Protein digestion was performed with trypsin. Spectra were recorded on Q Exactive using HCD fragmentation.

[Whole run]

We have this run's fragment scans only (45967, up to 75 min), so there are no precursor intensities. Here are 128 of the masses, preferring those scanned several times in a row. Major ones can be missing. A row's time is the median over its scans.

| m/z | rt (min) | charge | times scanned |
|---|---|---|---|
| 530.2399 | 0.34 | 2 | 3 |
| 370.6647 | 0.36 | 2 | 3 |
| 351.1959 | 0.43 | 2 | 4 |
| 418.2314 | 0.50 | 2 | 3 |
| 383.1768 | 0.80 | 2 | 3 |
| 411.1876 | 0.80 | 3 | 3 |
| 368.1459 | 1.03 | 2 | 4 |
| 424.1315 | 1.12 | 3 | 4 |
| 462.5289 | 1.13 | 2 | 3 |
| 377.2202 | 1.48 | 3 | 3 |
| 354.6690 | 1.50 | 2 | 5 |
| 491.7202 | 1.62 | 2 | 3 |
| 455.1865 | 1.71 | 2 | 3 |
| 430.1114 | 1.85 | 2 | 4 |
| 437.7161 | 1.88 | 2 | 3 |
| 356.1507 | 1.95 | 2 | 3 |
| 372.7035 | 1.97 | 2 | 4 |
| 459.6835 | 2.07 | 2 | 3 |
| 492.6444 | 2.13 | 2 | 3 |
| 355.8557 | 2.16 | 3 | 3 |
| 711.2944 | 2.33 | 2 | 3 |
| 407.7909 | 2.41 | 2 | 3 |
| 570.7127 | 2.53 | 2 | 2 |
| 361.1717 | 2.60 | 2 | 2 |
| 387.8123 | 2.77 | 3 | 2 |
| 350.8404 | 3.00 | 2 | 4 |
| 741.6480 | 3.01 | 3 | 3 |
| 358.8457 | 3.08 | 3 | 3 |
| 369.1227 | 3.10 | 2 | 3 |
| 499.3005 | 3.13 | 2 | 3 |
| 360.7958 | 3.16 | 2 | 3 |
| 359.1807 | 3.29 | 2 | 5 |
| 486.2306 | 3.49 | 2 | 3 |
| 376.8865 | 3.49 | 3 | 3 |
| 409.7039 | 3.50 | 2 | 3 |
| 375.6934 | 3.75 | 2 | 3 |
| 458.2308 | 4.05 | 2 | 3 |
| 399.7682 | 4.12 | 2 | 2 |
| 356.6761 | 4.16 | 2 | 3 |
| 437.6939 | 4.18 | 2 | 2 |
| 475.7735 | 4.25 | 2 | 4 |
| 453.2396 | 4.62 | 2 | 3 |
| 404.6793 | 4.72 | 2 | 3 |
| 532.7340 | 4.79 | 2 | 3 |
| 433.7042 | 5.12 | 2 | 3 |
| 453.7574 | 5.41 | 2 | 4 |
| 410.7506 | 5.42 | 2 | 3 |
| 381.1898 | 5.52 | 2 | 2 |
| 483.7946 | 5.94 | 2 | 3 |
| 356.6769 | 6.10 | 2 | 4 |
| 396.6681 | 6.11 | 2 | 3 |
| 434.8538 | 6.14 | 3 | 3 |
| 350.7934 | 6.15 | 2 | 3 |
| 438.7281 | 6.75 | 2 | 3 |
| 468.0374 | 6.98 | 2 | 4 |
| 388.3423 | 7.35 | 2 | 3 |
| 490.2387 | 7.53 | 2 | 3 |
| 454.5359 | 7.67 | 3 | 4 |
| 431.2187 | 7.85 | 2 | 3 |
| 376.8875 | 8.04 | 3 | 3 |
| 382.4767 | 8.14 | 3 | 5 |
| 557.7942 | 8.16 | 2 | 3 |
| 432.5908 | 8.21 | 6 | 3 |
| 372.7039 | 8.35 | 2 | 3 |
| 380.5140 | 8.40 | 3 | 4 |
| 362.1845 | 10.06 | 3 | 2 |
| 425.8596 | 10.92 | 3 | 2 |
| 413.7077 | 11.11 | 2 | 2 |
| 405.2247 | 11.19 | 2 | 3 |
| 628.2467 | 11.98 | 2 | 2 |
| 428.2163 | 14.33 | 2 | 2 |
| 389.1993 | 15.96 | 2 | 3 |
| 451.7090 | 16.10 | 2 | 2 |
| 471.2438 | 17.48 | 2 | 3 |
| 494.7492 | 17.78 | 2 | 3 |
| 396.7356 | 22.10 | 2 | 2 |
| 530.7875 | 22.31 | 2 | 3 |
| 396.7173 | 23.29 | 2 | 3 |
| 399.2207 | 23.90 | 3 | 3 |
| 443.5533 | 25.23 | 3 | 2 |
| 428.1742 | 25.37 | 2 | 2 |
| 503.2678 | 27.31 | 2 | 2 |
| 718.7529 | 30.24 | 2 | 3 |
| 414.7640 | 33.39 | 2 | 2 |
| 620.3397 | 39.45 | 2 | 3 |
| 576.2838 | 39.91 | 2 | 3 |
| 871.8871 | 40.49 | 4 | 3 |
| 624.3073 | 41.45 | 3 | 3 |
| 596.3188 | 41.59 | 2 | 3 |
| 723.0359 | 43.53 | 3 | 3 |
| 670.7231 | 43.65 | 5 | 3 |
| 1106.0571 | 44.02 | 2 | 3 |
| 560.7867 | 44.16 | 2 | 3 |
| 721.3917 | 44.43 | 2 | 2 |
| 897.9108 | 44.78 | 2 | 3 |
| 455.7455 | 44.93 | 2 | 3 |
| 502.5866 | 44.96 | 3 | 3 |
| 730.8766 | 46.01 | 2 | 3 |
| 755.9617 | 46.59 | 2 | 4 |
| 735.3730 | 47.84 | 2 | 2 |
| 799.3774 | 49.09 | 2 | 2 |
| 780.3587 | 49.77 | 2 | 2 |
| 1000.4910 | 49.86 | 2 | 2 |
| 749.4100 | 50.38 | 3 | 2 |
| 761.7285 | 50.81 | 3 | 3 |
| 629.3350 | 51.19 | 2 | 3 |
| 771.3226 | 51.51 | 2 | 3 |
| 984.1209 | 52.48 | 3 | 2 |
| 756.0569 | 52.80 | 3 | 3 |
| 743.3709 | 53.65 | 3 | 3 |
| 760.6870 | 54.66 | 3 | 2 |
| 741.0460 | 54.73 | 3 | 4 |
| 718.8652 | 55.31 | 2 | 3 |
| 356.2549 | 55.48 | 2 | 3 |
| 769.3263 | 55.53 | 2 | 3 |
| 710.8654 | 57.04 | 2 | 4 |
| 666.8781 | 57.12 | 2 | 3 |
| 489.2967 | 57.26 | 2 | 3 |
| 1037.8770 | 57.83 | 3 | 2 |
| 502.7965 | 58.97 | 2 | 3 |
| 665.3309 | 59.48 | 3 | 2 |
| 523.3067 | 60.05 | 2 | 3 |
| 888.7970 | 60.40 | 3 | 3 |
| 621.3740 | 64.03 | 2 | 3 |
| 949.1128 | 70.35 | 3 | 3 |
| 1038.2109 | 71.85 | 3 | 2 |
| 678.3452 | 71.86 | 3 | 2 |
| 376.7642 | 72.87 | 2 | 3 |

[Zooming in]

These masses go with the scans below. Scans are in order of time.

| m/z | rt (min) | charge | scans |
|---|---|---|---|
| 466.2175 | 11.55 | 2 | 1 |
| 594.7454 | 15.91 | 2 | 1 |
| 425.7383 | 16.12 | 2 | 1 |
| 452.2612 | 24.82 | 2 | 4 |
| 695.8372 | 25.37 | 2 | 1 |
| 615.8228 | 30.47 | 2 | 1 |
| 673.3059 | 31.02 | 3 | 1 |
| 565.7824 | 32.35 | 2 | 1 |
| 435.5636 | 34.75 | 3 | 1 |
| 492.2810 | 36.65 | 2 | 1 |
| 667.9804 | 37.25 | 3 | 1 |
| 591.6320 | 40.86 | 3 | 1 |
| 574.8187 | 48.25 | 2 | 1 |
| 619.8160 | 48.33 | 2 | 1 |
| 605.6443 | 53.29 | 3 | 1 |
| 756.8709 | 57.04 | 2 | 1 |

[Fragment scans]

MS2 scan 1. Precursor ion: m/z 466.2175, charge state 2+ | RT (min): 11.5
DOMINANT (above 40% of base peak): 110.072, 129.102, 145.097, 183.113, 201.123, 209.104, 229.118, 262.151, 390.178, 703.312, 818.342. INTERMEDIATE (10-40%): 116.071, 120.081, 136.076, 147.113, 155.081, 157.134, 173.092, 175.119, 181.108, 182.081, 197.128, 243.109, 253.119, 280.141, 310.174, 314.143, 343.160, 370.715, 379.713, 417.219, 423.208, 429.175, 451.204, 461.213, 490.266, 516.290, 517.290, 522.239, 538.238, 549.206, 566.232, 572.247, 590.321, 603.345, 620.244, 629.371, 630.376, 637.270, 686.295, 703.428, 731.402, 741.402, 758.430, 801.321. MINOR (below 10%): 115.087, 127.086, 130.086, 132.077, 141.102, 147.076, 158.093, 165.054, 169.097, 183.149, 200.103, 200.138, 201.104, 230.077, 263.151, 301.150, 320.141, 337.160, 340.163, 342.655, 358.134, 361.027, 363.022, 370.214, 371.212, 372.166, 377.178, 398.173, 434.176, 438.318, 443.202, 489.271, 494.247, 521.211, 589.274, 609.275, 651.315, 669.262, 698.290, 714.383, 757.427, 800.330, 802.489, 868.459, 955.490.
Call: EVNDMPAR (prob. 0.35)
Matched peaks: 158.093 y1-17 | 175.119 y1 | 201.123 a2 | 229.118 b2 | 343.160 b3 | 572.247 y5-17 | 589.274 y5 | 703.312 y6

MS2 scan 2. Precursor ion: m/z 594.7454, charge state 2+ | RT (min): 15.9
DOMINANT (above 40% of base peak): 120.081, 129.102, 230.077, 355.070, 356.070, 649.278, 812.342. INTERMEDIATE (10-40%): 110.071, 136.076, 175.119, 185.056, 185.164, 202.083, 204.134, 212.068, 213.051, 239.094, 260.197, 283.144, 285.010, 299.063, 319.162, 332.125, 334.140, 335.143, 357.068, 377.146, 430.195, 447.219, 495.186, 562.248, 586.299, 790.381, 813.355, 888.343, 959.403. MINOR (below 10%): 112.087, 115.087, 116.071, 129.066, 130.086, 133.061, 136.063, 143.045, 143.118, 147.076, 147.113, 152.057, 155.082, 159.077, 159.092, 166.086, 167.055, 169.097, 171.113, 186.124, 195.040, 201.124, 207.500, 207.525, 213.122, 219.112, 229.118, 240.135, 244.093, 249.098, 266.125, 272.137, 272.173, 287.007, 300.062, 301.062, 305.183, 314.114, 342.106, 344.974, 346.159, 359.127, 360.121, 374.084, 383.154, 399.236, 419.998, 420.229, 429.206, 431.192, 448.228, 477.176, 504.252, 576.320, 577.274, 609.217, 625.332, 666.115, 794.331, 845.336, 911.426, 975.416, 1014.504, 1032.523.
Call: DNFYSDQDGK (prob. 0.99)
Matched peaks: 120.081 imm. F | 129.102 y1-18 | 130.086 y1-17 | 136.076 imm. Y | 147.113 y1 | 186.124 y2-18 | 202.083 a2 | 204.134 y2 | 212.068 b2-18 | 213.051 b2-17 | 230.077 b2 | 244.093 internal DQ | 319.162 y3 | 360.121 b3-17 | 377.146 b3 | 429.206 y4-18 | 430.195 y4-17 | 447.219 y4 | 562.248 y5 | 649.278 y6 | 794.331 y7-18 | 812.342 y7 | 959.403 y8

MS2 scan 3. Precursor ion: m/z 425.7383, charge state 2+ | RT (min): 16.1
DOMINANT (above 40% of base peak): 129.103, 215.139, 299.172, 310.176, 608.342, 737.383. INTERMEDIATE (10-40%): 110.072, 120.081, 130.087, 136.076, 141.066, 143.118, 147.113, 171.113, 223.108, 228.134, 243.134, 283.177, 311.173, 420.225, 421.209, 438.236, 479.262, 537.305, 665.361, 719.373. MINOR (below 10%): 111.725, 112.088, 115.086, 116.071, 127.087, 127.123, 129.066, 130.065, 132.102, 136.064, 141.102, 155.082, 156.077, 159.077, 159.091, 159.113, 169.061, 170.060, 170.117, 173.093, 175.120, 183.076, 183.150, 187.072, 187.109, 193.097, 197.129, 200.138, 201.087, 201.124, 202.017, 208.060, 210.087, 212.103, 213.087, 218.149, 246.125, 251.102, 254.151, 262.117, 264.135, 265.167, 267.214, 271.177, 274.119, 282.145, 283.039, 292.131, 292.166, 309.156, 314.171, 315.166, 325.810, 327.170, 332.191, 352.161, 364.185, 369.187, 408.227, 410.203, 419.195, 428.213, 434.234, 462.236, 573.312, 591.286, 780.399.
Call: IEALNYK (prob. 0.90)
Matched peaks: 129.103 y1-18 | 130.087 y1-17 | 136.076 imm. Y | 147.113 y1 | 215.139 a2 | 243.134 b2 | 292.166 y2-18 | 299.172 internal ALN | 310.176 y2 | 314.171 b3 | 428.213 internal EALN | 462.236 internal ALNY | 537.305 y4 | 608.342 y5 | 719.373 y6-18 | 737.383 y6

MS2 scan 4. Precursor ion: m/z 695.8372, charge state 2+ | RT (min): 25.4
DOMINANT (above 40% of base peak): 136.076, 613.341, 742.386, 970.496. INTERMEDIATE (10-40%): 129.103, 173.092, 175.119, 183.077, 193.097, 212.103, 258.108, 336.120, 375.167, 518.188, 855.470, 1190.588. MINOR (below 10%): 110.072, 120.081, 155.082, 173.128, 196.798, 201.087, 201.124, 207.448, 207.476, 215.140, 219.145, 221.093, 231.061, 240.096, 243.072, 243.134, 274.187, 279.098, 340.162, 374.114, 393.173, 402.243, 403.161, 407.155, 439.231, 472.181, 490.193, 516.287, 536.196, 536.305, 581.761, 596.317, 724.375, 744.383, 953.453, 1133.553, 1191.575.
Call: EAGYDIEPNQVR (prob. 0.99)
Matched peaks: 136.076 imm. Y | 173.092 a2 | 175.119 y1 | 183.077 b2-18 | 193.097 internal GY-28 | 201.087 b2 | 212.103 internal PN | 215.140 internal IE-28 | 221.093 internal GY | 240.096 b3-18 | 243.134 internal IE | 258.108 b3 | 274.187 y2 | 279.098 internal YD | 336.120 internal GYD | 340.162 internal PNQ | 402.243 y3 | 403.161 b4-18 | 407.155 internal AGYD | 439.231 internal PNQV | 516.287 y4 | 518.188 b5-18 | 536.196 b5 | 596.317 y5-17 | 613.341 y5 | 724.375 y6-18 | 742.386 y6 | 855.470 y7 | 953.453 y8-17 | 970.496 y8 | 1133.553 y9 | 1190.588 y10

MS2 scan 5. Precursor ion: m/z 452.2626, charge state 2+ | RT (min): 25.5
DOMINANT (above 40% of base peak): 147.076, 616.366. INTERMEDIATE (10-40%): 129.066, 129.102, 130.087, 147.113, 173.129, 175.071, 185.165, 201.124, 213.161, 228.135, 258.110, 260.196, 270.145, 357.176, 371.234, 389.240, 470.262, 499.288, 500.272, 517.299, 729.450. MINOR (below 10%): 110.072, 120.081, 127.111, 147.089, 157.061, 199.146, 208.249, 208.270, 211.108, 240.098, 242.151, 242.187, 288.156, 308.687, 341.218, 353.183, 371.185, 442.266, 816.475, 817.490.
Call: SSIVQELK (prob. 0.99)
Matched peaks: 129.102 y1-18 | 130.087 y1-17 | 147.076 a2 | 147.113 y1 | 157.061 b2-18 | 173.129 internal SI-28 | 175.071 b2 | 185.165 internal IV-28 | 201.124 internal SI | 213.161 internal IV | 228.135 internal VQ | 240.098 internal QE-18 | 242.187 y2-18 | 258.110 internal QE | 260.196 y2 | 270.145 b3-18 | 288.156 b3 | 308.687 y5^2 | 341.218 internal IVQ | 357.176 internal VQE | 389.240 y3 | 470.262 internal IVQE | 499.288 y4-18 | 500.272 y4-17 | 517.299 y4 | 616.366 y5 | 729.450 y6 | 816.475 y7

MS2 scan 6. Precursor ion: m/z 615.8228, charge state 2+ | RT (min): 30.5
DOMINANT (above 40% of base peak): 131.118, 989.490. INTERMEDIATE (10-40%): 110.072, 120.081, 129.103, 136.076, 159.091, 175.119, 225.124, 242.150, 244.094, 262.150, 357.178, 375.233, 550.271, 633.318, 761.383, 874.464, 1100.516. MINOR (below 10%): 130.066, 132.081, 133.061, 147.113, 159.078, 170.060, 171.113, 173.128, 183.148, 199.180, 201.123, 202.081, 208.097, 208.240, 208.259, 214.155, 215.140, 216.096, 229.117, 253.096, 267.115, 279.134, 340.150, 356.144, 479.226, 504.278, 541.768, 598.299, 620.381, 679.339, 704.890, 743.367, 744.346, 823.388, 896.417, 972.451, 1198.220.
Call: LQDLQEELSR (prob. 0.99)
Matched peaks: 173.128 internal LS-28 | 175.119 y1 | 201.123 internal LS | 214.155 a2 | 216.096 internal QD-28 | 225.124 b2-17 | 229.117 internal DL | 242.150 b2 | 244.094 internal QD | 262.150 y2 | 340.150 b3-17 | 357.178 b3 | 375.233 y3 | 504.278 y4 | 550.271 y9-18^2 | 633.318 y5 | 743.367 y6-18 | 744.346 y6-17 | 761.383 y6 | 874.464 y7 | 972.451 y8-17 | 989.490 y8 | 1100.516 y9-17

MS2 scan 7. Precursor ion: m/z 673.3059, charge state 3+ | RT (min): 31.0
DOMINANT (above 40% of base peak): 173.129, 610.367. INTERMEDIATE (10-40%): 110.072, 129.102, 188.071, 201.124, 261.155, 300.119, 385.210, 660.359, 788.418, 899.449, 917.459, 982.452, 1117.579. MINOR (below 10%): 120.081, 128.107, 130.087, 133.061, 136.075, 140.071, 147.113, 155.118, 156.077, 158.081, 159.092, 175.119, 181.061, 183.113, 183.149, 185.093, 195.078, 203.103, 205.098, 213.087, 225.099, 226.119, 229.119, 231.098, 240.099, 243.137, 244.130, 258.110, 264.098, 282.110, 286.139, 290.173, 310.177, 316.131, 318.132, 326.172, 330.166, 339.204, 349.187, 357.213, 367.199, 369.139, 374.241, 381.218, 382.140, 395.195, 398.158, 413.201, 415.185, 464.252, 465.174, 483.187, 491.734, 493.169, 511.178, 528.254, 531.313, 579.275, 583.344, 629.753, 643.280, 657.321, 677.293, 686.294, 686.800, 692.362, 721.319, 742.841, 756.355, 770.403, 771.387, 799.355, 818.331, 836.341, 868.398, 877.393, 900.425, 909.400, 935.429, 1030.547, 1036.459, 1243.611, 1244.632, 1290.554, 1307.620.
Call: TVEEDHPLDPEIDM[Oxidation]AYK (prob. 0.99)
Matched peaks: 110.072 imm. H | 129.102 y1-18 | 130.087 y1-17 | 136.075 imm. Y | 147.113 y1 | 173.129 a2 | 183.113 b2-18 | 201.124 b2 | 310.177 y2 | 326.172 internal PLD | 330.166 b3 | 381.218 y3 | 464.252 y4-64 | 491.734 y8^2 | 511.178 internal EEDH | 528.254 y4 | 579.275 y5-64 | 643.280 y5 | 692.362 y6-64 | 756.355 y6 | 909.400 y15^2 | 982.452 y8 | 1036.459 b9 | 1307.620 y11

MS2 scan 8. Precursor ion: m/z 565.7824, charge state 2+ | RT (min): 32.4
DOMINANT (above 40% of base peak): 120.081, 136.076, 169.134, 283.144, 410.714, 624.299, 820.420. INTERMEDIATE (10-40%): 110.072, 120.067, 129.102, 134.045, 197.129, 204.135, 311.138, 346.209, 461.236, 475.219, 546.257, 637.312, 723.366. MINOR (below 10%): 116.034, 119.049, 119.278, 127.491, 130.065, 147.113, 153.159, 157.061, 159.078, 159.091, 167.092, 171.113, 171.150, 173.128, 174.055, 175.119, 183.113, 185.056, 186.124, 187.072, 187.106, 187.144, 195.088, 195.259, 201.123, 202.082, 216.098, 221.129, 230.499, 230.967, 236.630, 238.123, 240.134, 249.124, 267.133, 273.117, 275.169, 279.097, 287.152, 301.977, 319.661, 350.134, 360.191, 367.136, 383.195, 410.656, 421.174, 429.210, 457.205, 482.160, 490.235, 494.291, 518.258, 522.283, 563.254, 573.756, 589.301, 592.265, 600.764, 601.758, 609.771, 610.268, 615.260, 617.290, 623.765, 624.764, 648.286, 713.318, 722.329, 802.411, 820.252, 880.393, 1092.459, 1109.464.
Call: YFPVYDAAGK (prob. 0.99)
Matched peaks: 120.081 imm. F | 129.102 y1-18 | 136.076 imm. Y | 147.113 y1 | 159.078 internal DA-28 | 169.134 internal PV-28 | 186.124 y2-18 | 187.072 internal DA | 187.106 y2-17 | 197.129 internal PV | 204.135 y2 | 275.169 y3 | 279.097 internal YD | 283.144 a2 | 311.138 b2 | 346.209 y4 | 350.134 internal YDA | 360.191 internal PVY | 410.714 y8^2 | 421.174 internal YDAA | 461.236 y5 | 475.219 internal PVYD | 546.257 internal PVYDA | 617.290 internal PVYDAA | 624.299 y6 | 723.366 y7 | 802.411 y8-18 | 820.420 y8

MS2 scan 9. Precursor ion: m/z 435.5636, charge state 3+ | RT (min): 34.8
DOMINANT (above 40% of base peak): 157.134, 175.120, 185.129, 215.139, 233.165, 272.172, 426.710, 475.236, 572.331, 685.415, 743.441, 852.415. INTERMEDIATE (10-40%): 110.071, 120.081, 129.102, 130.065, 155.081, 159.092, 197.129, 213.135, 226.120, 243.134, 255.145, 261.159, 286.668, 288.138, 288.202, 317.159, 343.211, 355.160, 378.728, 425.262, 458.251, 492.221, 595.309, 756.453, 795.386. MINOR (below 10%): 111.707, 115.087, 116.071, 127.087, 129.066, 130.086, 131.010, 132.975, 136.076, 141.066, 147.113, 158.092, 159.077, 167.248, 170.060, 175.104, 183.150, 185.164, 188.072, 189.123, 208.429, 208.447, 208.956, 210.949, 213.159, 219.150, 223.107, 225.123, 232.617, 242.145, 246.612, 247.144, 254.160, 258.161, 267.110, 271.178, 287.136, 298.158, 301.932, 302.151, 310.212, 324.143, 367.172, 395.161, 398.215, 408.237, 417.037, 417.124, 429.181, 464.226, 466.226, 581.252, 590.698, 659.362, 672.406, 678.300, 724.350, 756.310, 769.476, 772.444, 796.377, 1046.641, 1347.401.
Call: ELIPGAEHWPR (prob. 0.99)
Matched peaks: 110.071 imm. H | 158.092 y1-17 | 159.092 imm. W | 175.120 y1 | 215.139 a2 | 225.123 b2-18 | 226.120 internal PGA | 243.134 b2 | 254.160 y2-18 | 255.145 y2-17 | 272.172 y2 | 298.158 y4^2 | 317.159 y8^3 | 355.160 internal PGAE | 426.710 y7^2 | 458.251 y3 | 466.226 y8-18^2 | 475.236 y8^2 | 492.221 internal PGAEH | 595.309 y4 | 678.300 internal PGAEHW | 724.350 y5 | 795.386 y6 | 852.415 y7

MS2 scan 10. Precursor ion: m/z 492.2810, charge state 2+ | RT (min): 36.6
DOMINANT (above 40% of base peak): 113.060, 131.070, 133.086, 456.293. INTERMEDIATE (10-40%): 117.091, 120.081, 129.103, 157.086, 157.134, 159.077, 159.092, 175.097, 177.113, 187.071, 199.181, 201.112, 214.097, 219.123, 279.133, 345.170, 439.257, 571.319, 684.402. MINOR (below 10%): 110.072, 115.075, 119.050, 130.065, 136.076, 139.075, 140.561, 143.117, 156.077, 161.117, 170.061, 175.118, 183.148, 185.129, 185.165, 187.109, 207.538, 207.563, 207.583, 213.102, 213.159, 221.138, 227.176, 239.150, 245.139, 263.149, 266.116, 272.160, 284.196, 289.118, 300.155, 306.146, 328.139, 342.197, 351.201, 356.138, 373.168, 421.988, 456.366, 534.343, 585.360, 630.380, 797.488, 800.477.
Call: DAILDPAIR (prob. 0.75)
Matched peaks: 159.077 a2 | 175.118 y1 | 187.071 b2 | 272.160 a3 | 300.155 b3 | 439.257 internal ILDP | 456.293 y4 | 571.319 y5 | 684.402 y6 | 797.488 y7

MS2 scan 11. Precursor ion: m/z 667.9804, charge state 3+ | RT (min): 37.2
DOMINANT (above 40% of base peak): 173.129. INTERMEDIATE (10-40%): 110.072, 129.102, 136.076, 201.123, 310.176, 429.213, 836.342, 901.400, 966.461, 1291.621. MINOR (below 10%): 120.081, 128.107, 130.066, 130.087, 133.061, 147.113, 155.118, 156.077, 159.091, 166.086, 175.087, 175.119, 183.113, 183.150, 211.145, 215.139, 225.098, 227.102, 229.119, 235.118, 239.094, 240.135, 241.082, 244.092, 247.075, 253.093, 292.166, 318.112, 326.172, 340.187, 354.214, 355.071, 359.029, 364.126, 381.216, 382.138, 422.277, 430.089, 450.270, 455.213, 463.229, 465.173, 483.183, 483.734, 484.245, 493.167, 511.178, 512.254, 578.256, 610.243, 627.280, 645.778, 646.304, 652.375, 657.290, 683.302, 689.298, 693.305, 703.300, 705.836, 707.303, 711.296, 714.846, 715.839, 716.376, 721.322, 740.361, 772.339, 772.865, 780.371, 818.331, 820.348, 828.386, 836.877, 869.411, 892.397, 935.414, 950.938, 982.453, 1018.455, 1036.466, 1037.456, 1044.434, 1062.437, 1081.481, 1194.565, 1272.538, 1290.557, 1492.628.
Compared with scan 7, the neutral mass is about 15.98 Da lighter. The peaks in common include scan 7's b2, b9, y1, y2 and y3. Shifted by that mass, divided by the ion's charge: scan 7's y6 to 740.361, y8 to 966.461, y8^2 to 483.734, y11 to 1291.621, y15^2 to 901.400.
Call: TVEEDHPLDPEIDMAYK (prob. 0.99)
Matched peaks: 110.072 imm. H | 129.102 y1-18 | 130.087 y1-17 | 136.076 imm. Y | 147.113 y1 | 173.129 a2 | 183.113 b2-18 | 183.150 internal PL-28 | 201.123 b2 | 211.145 internal PL | 225.098 internal DH-28 | 227.102 internal PE | 229.119 internal VE | 235.118 internal HP | 247.075 internal DM | 253.093 internal DH | 292.166 y2-18 | 310.176 y2 | 318.112 internal DMA | 326.172 internal PLD | 340.187 internal PEI | 364.126 internal EDH-18 | 381.216 y3 | 382.138 internal EDH | 455.213 internal LDPE | 463.229 internal DHPL | 483.734 y8^2 | 511.178 internal EEDH | 512.254 y4 | 627.280 y5 | 657.290 internal PEIDMA | 683.302 a6 | 705.836 y12-18^2 | 711.296 b6 | 714.846 y12^2 | 740.361 y6 | 836.877 y14^2 | 869.411 y7 | 892.397 y15-18^2 | 901.400 y15^2 | 950.938 y16^2 | 966.461 y8 | 1018.455 b9-18 | 1036.466 b9 | 1081.481 y9 | 1194.565 y10 | 1291.621 y11

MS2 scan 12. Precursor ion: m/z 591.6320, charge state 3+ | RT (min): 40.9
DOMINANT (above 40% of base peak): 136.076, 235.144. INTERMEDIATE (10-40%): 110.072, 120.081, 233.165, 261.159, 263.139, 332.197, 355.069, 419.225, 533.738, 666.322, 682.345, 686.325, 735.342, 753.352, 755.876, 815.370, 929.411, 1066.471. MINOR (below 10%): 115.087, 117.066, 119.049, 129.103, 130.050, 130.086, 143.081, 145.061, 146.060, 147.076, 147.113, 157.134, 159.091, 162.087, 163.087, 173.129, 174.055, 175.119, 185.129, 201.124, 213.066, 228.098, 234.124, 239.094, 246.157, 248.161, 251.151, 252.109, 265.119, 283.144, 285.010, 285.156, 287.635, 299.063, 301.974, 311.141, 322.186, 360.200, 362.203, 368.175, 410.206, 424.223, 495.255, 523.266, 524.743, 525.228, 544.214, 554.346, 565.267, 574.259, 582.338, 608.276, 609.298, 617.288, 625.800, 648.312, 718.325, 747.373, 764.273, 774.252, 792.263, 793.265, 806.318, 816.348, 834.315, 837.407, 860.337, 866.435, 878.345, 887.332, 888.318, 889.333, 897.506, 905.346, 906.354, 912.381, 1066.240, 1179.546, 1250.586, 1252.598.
Call: VYFLALHNEYYNAR (prob. 0.99)
Matched peaks: 110.072 imm. H | 120.081 imm. F | 136.076 imm. Y | 157.134 internal LA-28 | 175.119 y1 | 185.129 internal LA | 233.165 internal FL-28 | 235.144 a2 | 246.157 y2 | 251.151 internal LH | 252.109 internal HN | 261.159 internal FL | 263.139 b2 | 283.144 internal YF-28 | 311.141 internal YF | 322.186 internal ALH | 332.197 internal FLA | 360.200 y3 | 410.206 b3 | 424.223 internal YFL | 523.266 y4 | 525.228 y8-17^2 | 533.738 y8^2 | 544.214 internal HNEY | 617.288 y10-17^2 | 625.800 y10^2 | 682.345 y11^2 | 686.325 y5 | 755.876 y12^2 | 815.370 y6 | 837.407 y13^2 | 912.381 y7-17 | 929.411 y7 | 1066.471 y8 | 1179.546 y9 | 1250.586 y10

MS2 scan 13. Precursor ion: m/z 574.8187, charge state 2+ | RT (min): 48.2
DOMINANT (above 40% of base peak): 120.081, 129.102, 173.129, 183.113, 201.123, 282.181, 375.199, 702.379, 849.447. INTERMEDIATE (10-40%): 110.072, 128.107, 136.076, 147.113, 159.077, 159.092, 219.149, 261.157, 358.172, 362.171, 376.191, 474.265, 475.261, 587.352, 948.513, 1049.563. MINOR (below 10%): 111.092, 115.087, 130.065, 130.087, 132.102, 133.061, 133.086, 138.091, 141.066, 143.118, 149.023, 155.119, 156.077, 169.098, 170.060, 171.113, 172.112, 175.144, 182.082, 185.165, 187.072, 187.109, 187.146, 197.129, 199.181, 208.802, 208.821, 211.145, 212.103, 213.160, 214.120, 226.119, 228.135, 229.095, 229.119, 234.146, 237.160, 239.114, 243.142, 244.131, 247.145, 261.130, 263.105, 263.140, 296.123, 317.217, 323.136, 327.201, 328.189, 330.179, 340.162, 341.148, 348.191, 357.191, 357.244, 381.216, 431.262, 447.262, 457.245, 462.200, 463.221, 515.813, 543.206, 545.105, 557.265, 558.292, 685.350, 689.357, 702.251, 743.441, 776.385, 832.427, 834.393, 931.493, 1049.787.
Call: VTVFDLVNNK (prob. 0.99)
Matched peaks: 120.081 imm. F | 129.102 y1-18 | 130.087 y1-17 | 147.113 y1 | 173.129 a2 | 183.113 b2-18 | 185.165 internal LV-28 | 201.123 b2 | 213.160 internal LV | 214.120 internal VN | 219.149 internal VF-28 | 229.095 internal NN | 229.119 internal DL | 244.131 y2-17 | 247.145 internal VF | 261.157 y2 | 263.105 internal FD | 282.181 b3-18 | 327.201 internal LVN | 328.189 internal DLV | 330.179 internal TVF-18 | 348.191 internal TVF | 357.191 y3-18 | 358.172 y3-17 | 362.171 internal VFD | 375.199 y3 | 447.262 b4 | 457.245 y4-17 | 463.221 internal TVFD | 474.265 y4 | 587.352 y5 | 685.350 y6-17 | 702.379 y6 | 832.427 y7-17 | 849.447 y7 | 931.493 y8-17 | 948.513 y8 | 1049.563 y9

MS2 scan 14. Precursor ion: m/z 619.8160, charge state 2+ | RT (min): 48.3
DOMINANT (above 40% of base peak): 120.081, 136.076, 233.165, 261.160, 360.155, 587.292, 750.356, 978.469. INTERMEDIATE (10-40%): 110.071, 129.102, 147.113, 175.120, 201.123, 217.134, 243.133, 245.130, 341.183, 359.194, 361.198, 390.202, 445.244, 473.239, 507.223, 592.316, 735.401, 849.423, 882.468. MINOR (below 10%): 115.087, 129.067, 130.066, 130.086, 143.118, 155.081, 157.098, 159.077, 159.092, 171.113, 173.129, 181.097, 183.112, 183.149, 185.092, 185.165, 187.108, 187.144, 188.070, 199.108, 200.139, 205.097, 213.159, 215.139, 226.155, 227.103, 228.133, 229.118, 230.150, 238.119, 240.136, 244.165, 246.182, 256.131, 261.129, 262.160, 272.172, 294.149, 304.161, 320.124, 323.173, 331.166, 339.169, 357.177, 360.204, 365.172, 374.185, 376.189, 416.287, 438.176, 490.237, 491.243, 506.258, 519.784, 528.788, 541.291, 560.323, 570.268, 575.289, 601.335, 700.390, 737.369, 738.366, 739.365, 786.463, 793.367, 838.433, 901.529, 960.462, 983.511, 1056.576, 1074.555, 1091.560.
Call: FLEVYPEWR (prob. 0.99)
Matched peaks: 120.081 imm. F | 136.076 imm. Y | 159.092 imm. W | 175.120 y1 | 199.108 internal PE-28 | 201.123 internal EV-28 | 215.139 internal LE-28 | 227.103 internal PE | 229.118 internal EV | 233.165 a2 | 243.133 internal LE | 261.160 b2 | 294.149 y4^2 | 361.198 y2 | 390.202 b3 | 490.237 y3 | 570.268 y4-17 | 587.292 y4 | 750.356 y5 | 849.423 y6 | 960.462 y7-18 | 978.469 y7 | 1091.560 y8

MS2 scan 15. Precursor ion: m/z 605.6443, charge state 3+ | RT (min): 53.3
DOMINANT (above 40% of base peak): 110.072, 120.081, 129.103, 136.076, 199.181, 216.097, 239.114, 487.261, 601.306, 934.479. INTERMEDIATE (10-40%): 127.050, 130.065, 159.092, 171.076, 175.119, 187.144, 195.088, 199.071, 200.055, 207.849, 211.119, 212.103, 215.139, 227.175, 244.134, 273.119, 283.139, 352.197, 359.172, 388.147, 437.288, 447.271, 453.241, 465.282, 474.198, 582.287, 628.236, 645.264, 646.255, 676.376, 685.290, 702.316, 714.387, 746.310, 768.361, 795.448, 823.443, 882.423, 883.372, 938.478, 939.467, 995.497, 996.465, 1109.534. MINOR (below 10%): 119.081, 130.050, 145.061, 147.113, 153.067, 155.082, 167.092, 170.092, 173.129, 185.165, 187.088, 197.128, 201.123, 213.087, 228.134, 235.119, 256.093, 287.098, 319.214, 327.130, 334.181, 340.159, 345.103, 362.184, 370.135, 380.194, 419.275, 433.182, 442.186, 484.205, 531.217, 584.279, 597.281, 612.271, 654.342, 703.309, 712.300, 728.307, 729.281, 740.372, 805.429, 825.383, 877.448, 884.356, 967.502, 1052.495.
Call: none found

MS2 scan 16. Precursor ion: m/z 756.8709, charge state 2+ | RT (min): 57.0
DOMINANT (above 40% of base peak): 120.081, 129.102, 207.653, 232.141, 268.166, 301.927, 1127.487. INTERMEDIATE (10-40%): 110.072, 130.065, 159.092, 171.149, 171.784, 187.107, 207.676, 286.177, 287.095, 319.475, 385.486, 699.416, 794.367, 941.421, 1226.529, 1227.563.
Call: VSVVGEFNFWDGR isolated at M+1 (prob. 0.99)
Matched peaks: 120.081 imm. F | 159.092 imm. W | 187.107 b2 | 232.141 y2 | 268.166 b3-18 | 286.177 b3 | 794.367 y6 | 941.421 y7 | 1127.487 y9

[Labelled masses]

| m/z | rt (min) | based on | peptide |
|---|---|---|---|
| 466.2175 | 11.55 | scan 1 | EVNDMPAR (only a guess) |
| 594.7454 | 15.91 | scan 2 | DNFYSDQDGK |
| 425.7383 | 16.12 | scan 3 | IEALNYK |
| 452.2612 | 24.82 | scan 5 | SSIVQELK |
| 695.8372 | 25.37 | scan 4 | EAGYDIEPNQVR |
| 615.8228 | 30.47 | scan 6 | LQDLQEELSR |
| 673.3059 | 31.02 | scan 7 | TVEEDHPLDPEIDM[Oxidation]AYK |
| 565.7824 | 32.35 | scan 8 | YFPVYDAAGK |
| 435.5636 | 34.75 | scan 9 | ELIPGAEHWPR |
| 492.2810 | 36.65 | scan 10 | DAILDPAIR (uncertain) |
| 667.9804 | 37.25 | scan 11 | TVEEDHPLDPEIDMAYK |
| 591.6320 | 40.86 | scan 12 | VYFLALHNEYYNAR |
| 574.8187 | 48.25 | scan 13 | VTVFDLVNNK |
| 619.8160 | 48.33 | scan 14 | FLEVYPEWR |
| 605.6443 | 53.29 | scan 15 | unlabelled |
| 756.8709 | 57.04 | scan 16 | VSVVGEFNFWDGR isolated at M+1 |